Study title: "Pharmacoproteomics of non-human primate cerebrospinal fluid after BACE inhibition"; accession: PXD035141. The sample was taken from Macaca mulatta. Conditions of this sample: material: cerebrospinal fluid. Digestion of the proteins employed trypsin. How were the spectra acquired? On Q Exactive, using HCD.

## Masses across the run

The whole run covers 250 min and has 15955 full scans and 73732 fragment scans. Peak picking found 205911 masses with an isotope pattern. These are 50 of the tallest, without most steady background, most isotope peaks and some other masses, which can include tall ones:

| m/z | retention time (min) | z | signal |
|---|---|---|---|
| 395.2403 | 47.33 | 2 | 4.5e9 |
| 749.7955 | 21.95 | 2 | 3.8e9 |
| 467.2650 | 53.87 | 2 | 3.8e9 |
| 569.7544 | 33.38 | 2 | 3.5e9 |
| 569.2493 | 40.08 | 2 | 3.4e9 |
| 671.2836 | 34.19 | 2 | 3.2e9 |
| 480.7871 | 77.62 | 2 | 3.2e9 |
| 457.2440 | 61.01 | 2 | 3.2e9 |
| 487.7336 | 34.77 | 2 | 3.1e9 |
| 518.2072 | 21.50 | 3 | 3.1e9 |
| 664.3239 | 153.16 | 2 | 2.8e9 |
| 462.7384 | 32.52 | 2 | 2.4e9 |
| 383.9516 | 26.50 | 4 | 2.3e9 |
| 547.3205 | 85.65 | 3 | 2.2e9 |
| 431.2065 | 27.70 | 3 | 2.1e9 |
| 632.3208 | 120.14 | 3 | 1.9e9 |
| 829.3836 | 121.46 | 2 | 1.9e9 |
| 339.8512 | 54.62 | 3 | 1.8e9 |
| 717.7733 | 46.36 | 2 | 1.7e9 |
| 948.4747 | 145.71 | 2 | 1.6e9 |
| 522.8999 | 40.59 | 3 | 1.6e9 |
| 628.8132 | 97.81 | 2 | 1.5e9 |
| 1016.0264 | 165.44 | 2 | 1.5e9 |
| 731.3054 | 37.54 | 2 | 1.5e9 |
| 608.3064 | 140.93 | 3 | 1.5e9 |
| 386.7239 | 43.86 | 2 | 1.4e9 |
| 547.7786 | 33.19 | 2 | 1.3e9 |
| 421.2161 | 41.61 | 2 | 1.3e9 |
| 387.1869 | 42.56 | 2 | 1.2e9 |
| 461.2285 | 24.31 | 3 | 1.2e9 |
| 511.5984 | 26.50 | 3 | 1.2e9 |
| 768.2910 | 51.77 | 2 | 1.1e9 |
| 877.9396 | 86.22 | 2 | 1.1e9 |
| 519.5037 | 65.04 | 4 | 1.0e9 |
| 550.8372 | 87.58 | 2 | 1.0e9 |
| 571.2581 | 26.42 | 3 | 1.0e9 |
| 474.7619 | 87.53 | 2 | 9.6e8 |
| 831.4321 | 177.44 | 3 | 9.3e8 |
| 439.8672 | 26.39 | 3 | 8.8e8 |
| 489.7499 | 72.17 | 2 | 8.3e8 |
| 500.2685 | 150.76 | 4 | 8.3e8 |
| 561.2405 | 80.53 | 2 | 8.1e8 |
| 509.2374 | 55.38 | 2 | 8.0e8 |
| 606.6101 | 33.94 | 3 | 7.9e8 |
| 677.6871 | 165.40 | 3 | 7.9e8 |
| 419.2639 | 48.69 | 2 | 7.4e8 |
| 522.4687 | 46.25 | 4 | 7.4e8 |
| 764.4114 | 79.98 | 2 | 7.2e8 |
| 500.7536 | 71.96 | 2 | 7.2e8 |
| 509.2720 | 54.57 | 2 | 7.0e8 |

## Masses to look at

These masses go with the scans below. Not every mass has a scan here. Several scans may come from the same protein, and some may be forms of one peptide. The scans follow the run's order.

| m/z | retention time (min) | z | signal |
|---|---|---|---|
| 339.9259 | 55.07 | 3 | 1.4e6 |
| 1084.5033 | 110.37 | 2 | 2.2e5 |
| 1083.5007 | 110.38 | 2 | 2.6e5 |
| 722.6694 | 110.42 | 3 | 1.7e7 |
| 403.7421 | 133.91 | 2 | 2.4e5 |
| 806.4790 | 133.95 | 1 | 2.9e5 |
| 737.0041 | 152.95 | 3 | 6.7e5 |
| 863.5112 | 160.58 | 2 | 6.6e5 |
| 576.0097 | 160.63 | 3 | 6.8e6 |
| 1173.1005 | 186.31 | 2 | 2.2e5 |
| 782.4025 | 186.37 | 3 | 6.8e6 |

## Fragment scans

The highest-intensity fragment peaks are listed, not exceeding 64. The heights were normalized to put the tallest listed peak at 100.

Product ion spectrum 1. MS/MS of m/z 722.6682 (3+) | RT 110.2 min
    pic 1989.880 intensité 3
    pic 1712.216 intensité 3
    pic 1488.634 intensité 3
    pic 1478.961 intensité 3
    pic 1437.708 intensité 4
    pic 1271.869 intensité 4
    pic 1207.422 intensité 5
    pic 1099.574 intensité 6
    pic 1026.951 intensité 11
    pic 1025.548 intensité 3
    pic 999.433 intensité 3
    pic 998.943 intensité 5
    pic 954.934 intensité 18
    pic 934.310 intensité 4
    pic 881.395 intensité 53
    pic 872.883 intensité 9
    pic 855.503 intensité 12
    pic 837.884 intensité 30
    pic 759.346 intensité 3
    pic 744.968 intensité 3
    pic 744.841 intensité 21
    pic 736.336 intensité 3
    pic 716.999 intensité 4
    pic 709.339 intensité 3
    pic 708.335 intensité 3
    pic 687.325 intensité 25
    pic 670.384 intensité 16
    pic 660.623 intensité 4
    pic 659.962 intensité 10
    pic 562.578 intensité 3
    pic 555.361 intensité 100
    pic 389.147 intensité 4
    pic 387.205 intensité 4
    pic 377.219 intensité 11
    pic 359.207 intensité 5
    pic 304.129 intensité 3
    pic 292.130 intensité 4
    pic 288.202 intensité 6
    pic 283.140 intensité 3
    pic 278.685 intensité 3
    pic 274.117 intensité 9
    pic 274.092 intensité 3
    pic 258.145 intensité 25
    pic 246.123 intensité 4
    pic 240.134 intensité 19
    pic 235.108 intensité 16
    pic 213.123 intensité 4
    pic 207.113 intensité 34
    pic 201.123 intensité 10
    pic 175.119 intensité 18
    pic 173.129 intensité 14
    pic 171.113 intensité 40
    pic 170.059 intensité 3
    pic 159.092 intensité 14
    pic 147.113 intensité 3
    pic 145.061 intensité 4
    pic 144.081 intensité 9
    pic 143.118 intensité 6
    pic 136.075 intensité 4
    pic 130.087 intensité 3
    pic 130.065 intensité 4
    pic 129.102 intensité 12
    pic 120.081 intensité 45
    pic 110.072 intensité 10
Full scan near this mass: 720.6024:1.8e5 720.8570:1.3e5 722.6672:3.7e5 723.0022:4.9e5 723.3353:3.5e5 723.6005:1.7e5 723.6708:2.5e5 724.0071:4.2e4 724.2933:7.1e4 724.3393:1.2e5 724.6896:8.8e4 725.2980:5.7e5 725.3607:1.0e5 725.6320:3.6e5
Proposed sequence: LGSFSWDNC[Carbamidomethyl]DEGKDPAVIR (high)
Peaks accounted for: 175.119 -> y1; 288.202 -> y2; 555.361 -> y5; 670.384 -> y6; 855.503 -> y8; 1099.574 -> y10; 687.325 -> y12++; 744.841 -> y13++; 837.884 -> y14++; 881.395 -> y15++; 954.934 -> y16++; 1026.951 -> y18++; 171.113 -> b2; 258.145 -> b3; 736.336 -> y13-NH3++; 872.883 -> y15-NH3++; 240.134 -> b3-H2O; 387.205 -> b4-H2O; 143.118 -> a2; 716.999 -> prec-NH3+++; 145.061 -> internal-GS; 207.113 -> internal-SF-CO; 235.108 -> internal-SF; 246.123 -> internal-SW-CO; 274.117 -> internal-SW; 292.130 -> internal-GSF; 389.147 -> internal-SWD; 120.081 -> imm(F); 159.092 -> imm(W)

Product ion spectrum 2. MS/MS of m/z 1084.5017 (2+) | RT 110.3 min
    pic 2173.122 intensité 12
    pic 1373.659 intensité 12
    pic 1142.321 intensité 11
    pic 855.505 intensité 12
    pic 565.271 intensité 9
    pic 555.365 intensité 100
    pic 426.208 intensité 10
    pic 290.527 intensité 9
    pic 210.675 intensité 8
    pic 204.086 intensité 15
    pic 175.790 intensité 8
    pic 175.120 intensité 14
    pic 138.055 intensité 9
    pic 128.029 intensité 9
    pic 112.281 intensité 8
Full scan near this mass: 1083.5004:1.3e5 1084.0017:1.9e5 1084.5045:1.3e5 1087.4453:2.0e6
Proposed sequence: LGSFSWDNC[Carbamidomethyl]DEGKDPAVIR isolated at M+2 (low)
Peaks accounted for: 175.120 -> y1; 555.365 -> y5; 855.505 -> y8; 1373.659 -> y12

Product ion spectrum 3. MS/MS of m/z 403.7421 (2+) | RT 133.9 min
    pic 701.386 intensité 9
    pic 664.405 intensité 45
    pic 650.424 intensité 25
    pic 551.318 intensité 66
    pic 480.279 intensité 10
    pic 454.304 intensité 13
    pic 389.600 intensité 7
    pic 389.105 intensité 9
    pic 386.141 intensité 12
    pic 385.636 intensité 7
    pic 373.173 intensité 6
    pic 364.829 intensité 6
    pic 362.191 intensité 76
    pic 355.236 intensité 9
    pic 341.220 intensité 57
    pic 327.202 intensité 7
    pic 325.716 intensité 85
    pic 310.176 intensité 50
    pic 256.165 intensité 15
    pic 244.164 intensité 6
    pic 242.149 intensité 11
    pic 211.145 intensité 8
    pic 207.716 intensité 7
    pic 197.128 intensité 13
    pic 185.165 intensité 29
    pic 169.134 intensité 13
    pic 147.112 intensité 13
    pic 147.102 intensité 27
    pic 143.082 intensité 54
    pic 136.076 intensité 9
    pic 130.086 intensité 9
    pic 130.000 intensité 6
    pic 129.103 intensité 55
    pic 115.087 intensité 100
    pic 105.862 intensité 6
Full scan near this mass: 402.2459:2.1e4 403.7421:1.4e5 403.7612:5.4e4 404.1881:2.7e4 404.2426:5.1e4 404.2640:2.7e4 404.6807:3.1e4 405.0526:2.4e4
Proposed sequence: [Carbamyl]-VLAAVYK (fairly high)
Peaks accounted for: 147.112 -> y1; 310.176 -> y2; 480.279 -> y4; 551.318 -> y5; 664.405 -> y6; 143.082 -> b1; 256.165 -> b2; 327.202 -> b3; 129.103 -> y1-H2O; 130.086 -> y1-NH3; 115.087 -> a1; 242.149 -> internal-AAV; 355.236 -> internal-LAAV; 136.076 -> imm(Y)

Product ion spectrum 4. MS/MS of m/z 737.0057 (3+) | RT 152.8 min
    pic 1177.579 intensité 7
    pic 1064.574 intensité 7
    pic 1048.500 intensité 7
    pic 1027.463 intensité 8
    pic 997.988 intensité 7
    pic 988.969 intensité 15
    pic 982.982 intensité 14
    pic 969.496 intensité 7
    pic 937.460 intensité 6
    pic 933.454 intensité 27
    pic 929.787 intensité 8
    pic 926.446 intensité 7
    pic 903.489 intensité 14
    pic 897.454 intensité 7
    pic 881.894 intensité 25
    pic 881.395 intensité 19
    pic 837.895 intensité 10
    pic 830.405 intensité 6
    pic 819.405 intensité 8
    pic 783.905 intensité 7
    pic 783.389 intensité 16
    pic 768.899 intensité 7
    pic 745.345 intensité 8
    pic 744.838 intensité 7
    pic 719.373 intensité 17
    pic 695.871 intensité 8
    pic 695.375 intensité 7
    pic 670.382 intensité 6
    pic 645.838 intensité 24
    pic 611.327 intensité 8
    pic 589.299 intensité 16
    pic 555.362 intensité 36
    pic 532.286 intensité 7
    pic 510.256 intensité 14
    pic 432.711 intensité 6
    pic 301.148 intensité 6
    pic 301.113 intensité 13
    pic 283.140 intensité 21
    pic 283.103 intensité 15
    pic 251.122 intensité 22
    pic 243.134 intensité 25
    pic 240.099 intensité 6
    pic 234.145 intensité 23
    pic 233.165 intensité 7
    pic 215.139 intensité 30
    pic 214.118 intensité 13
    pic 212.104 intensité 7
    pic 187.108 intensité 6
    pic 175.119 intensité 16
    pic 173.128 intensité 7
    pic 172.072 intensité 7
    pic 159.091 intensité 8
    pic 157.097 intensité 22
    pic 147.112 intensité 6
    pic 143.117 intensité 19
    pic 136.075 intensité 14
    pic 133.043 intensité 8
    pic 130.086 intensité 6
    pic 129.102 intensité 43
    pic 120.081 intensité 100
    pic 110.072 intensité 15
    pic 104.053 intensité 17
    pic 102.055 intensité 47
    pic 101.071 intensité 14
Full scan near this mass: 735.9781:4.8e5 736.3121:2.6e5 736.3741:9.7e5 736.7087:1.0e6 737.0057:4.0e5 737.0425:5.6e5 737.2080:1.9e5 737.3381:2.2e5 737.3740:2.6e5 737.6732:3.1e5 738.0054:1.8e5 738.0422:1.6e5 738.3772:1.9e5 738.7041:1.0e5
Relative to scan 1, the neutral mass is about 43.01 Da heavier. The peaks in common include that scan's y1, y5, y6, y13++, y14++ and y15++. Shifted by that mass: that scan's b3 to 301.148.
Proposed sequence: [Carbamyl]-LGSFSWDNC[Carbamidomethyl]DEGKDPAVIR (fairly high)
Peaks accounted for: 175.119 -> y1; 555.362 -> y5; 670.382 -> y6; 744.838 -> y13++; 837.895 -> y14++; 881.395 -> y15++; 157.097 -> b1; 214.118 -> b2; 301.148 -> b3; 283.140 -> b3-H2O; 129.102 -> a1; 102.055 -> imm(E); 120.081 -> imm(F); 133.043 -> imm(C(cam)); 159.091 -> imm(W); 745.345 -> y13++ 13C; 881.894 -> y15++ 13C

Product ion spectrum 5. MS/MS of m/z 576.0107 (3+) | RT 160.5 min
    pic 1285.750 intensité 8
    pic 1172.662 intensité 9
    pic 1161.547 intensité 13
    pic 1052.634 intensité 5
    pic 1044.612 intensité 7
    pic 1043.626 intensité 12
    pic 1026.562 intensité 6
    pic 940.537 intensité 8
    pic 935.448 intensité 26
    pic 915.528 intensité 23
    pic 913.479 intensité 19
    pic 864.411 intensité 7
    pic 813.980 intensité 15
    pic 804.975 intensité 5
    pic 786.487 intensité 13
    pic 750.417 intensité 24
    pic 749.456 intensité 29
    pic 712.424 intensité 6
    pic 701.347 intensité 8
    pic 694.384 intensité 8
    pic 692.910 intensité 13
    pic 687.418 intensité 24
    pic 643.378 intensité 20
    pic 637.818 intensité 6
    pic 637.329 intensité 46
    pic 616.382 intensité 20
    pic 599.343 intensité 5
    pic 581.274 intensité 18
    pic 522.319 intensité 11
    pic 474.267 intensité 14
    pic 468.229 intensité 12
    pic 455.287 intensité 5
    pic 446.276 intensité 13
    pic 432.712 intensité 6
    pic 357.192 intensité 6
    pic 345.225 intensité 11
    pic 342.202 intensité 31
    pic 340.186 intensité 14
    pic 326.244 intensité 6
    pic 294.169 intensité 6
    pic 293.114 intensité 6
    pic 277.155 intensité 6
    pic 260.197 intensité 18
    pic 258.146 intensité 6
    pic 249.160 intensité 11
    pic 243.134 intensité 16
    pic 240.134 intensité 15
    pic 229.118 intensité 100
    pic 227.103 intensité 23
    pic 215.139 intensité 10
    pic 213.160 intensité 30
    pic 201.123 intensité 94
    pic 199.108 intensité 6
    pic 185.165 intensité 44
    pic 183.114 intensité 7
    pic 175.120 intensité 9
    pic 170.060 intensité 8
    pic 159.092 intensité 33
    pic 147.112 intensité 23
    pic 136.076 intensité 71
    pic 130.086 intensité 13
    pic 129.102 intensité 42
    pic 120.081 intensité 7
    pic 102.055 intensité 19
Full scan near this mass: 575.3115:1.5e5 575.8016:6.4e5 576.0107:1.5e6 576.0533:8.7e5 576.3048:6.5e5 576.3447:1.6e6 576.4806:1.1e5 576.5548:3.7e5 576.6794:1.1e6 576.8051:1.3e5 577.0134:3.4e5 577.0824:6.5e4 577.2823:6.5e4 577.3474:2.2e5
Proposed sequence: VELVLEKEVAGLWIK (high)
Peaks accounted for: 147.112 -> y1; 260.197 -> y2; 446.276 -> y3; 616.382 -> y5; 687.418 -> y6; 786.487 -> y7; 915.528 -> y8; 1043.626 -> y9; 522.319 -> y9++; 1172.662 -> y10; 1285.750 -> y11; 643.378 -> y11++; 692.910 -> y12++; 749.456 -> y13++; 813.980 -> y14++; 229.118 -> b2; 342.202 -> b3; 940.537 -> b8; 129.102 -> y1-H2O; 130.086 -> y1-NH3; 804.975 -> y14-H2O++; 201.123 -> a2; 185.165 -> internal-LV-CO; 213.160 -> internal-LV; 215.139 -> internal-EL-CO; 240.134 -> internal-EK-H2O; 243.134 -> internal-EL; 258.146 -> internal-EK; 326.244 -> internal-LVL; 357.192 -> internal-GLW; 455.287 -> internal-ELVL; 102.055 -> imm(E); 159.092 -> imm(W)

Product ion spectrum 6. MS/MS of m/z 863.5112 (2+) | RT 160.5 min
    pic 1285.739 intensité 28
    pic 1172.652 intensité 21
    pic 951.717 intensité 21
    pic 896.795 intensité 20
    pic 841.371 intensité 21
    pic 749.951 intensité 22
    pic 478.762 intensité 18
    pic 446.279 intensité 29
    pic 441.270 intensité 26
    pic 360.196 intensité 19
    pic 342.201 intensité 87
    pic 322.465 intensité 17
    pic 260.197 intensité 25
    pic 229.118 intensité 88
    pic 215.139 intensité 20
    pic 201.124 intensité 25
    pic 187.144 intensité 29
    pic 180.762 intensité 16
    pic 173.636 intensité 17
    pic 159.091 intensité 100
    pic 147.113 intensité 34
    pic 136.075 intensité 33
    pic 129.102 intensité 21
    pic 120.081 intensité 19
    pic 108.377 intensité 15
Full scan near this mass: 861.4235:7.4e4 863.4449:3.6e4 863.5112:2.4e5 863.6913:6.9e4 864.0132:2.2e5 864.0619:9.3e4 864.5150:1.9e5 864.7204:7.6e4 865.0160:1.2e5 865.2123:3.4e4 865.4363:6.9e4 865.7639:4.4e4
Same neutral mass as scan 5, in a different charge state and at about the same time. Shared peaks include that scan's b2, b3, y1, y2, y3, y10 and y11.
Proposed sequence: VELVLEKEVAGLWIK (high)
Peaks accounted for: 147.113 -> y1; 260.197 -> y2; 446.279 -> y3; 1172.652 -> y10; 1285.739 -> y11; 229.118 -> b2; 342.201 -> b3; 441.270 -> b4; 129.102 -> y1-H2O; 201.124 -> a2; 159.091 -> imm(W)

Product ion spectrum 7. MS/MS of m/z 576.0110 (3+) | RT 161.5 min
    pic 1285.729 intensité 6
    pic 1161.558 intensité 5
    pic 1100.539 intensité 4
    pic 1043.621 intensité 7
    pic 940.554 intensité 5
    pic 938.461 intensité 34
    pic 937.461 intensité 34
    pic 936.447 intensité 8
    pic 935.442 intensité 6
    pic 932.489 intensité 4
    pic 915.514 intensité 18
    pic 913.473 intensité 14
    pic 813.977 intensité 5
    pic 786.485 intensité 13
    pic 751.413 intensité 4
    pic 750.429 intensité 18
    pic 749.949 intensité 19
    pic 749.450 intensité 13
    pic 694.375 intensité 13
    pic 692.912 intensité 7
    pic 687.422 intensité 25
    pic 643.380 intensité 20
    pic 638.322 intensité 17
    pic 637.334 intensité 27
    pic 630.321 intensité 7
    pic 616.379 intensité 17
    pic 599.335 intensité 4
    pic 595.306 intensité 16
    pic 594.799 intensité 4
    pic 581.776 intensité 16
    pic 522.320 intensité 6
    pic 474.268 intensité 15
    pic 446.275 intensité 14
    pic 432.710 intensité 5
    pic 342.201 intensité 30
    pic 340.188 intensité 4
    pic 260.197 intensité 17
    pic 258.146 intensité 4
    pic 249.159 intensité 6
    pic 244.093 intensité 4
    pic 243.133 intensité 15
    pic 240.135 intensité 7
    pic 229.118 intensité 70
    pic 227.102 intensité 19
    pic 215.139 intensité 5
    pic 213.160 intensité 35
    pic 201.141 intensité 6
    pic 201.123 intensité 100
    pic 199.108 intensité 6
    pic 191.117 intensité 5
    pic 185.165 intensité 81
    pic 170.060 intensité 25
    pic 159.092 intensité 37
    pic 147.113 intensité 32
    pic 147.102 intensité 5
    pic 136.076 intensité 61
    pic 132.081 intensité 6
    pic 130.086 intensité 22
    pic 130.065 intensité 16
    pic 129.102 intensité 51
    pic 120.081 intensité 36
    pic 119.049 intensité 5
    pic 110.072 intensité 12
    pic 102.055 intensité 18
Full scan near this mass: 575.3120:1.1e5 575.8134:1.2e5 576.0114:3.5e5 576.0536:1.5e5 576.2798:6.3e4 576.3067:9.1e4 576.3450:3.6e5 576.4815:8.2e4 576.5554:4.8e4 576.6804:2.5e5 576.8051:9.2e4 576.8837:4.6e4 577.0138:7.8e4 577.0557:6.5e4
The same precursor as scan 5. Shared peaks include scan 5's y6, y7, y9, y9++, y11++, y12++, y13++ and y14++.
Proposed sequence: VELVLEKEVAGLWIK (high)
Peaks accounted for: 147.113 -> y1; 260.197 -> y2; 446.275 -> y3; 616.379 -> y5; 687.422 -> y6; 786.485 -> y7; 1043.621 -> y9; 522.320 -> y9++; 643.380 -> y11++; 692.912 -> y12++; 749.450 -> y13++; 813.977 -> y14++; 229.118 -> b2; 342.201 -> b3; 129.102 -> y1-H2O; 130.086 -> y1-NH3; 201.123 -> a2; 102.055 -> imm(E); 159.092 -> imm(W); 749.949 -> y13++ 13C

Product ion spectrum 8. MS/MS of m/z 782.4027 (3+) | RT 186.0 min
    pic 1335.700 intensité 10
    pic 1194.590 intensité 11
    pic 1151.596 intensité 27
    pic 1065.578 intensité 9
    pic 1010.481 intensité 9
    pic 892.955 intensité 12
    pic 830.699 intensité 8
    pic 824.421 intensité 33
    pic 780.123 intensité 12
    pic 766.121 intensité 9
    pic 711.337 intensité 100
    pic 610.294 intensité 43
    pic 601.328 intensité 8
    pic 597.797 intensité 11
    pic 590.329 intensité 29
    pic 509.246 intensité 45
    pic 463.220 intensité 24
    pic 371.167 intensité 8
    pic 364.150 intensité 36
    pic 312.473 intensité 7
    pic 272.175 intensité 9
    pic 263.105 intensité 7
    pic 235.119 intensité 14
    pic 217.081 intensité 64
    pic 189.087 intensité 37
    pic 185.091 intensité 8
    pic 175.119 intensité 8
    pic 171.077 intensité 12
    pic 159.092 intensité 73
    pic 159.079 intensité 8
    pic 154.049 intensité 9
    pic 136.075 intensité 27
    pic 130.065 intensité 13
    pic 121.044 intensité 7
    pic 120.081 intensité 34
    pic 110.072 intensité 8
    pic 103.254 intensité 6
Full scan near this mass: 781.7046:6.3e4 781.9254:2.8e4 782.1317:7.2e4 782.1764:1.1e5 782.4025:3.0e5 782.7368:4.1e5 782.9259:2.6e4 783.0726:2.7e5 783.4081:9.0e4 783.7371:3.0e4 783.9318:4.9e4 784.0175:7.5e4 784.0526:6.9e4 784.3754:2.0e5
Proposed sequence: SEFVVPHLELPSWLTTGNYR (high)
Peaks accounted for: 175.119 -> y1; 509.246 -> y4; 610.294 -> y5; 711.337 -> y6; 824.421 -> y7; 1194.590 -> y10; 597.797 -> y10++; 217.081 -> b2; 364.150 -> b3; 463.220 -> b4; 1151.596 -> b10; 1335.700 -> b12; 189.087 -> a2; 185.091 -> internal-PS; 235.119 -> internal-PH; 590.329 -> internal-PHLEL; 110.072 -> imm(H); 120.081 -> imm(F); 136.075 -> imm(Y); 159.092 -> imm(W)

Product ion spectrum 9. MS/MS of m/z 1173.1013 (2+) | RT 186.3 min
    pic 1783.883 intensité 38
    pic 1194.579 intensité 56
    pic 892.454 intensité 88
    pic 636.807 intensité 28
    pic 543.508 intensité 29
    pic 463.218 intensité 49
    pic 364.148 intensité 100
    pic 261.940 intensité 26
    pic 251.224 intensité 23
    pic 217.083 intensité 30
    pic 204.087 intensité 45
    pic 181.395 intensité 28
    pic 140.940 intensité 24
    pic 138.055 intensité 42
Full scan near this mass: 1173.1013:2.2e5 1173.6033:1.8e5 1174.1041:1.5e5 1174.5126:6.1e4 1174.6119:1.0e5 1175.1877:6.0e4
The same neutral mass as scan 8, at another charge and at about the same time. The peaks in common include scan 8's b2, b3, b4 and y10.
Proposed sequence: SEFVVPHLELPSWLTTGNYR (fairly high)
Peaks accounted for: 1194.579 -> y10; 1783.883 -> y15; 892.454 -> y15++; 217.083 -> b2; 364.148 -> b3; 463.218 -> b4

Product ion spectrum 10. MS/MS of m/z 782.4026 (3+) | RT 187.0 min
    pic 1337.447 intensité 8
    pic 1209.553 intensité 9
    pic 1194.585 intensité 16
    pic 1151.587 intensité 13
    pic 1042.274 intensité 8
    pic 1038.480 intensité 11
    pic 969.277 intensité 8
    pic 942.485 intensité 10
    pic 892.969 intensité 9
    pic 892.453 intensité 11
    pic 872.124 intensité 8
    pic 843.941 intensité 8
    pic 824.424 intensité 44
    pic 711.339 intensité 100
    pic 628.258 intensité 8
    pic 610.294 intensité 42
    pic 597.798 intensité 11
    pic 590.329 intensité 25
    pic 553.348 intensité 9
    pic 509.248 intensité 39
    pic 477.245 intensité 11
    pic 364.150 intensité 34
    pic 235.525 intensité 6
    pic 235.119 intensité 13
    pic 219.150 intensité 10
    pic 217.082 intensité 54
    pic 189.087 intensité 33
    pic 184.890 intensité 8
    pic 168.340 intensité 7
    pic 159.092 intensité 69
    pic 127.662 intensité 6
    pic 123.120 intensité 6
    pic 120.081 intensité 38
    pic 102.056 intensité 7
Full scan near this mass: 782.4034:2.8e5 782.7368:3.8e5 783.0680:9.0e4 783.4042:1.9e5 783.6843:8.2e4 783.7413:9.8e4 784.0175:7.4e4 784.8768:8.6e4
The same precursor as scan 8. Recurring here: that scan's b2, b3, y4, y5, y6, y7, y10 and y10++.
Proposed sequence: SEFVVPHLELPSWLTTGNYR (fairly high)
Peaks accounted for: 509.248 -> y4; 610.294 -> y5; 711.339 -> y6; 824.424 -> y7; 1194.585 -> y10; 597.798 -> y10++; 843.941 -> y14++; 892.453 -> y15++; 217.082 -> b2; 364.150 -> b3; 189.087 -> a2; 235.119 -> internal-PH; 477.245 -> internal-PHLE; 590.329 -> internal-PHLEL; 102.056 -> imm(E); 120.081 -> imm(F); 159.092 -> imm(W)

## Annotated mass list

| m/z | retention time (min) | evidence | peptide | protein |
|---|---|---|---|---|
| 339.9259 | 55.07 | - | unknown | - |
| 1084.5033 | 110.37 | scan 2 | LGSFSWDNC[Carbamidomethyl]DEGKDPAVIR isolated at M+2 (uncertain) | GM2A, if the peptide is right |
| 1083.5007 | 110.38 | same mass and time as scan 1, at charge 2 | LGSFSWDNC[Carbamidomethyl]DEGKDPAVIR | GM2A |
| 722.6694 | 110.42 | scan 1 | LGSFSWDNC[Carbamidomethyl]DEGKDPAVIR | GM2A |
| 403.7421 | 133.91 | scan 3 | [Carbamyl]-VLAAVYK | ALDOA |
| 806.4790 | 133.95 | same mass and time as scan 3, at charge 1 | [Carbamyl]-VLAAVYK | ALDOA |
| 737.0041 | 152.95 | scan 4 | [Carbamyl]-LGSFSWDNC[Carbamidomethyl]DEGKDPAVIR | GM2A |
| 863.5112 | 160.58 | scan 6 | VELVLEKEVAGLWIK | GM2A |
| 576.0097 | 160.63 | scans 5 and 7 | VELVLEKEVAGLWIK | GM2A |
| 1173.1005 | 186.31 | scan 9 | SEFVVPHLELPSWLTTGNYR | GM2A |
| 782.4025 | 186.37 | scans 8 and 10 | SEFVVPHLELPSWLTTGNYR | GM2A |

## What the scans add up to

- Scans 1, 4, 5, 6, 7, 8, 9 and 10: 3 peptides of Ganglioside GM2 activator (GM2A, F6WMW1). These scans cover residues 65-83, 116-130 and 184-203 of its 227 residues. Scan 2 may belong here too.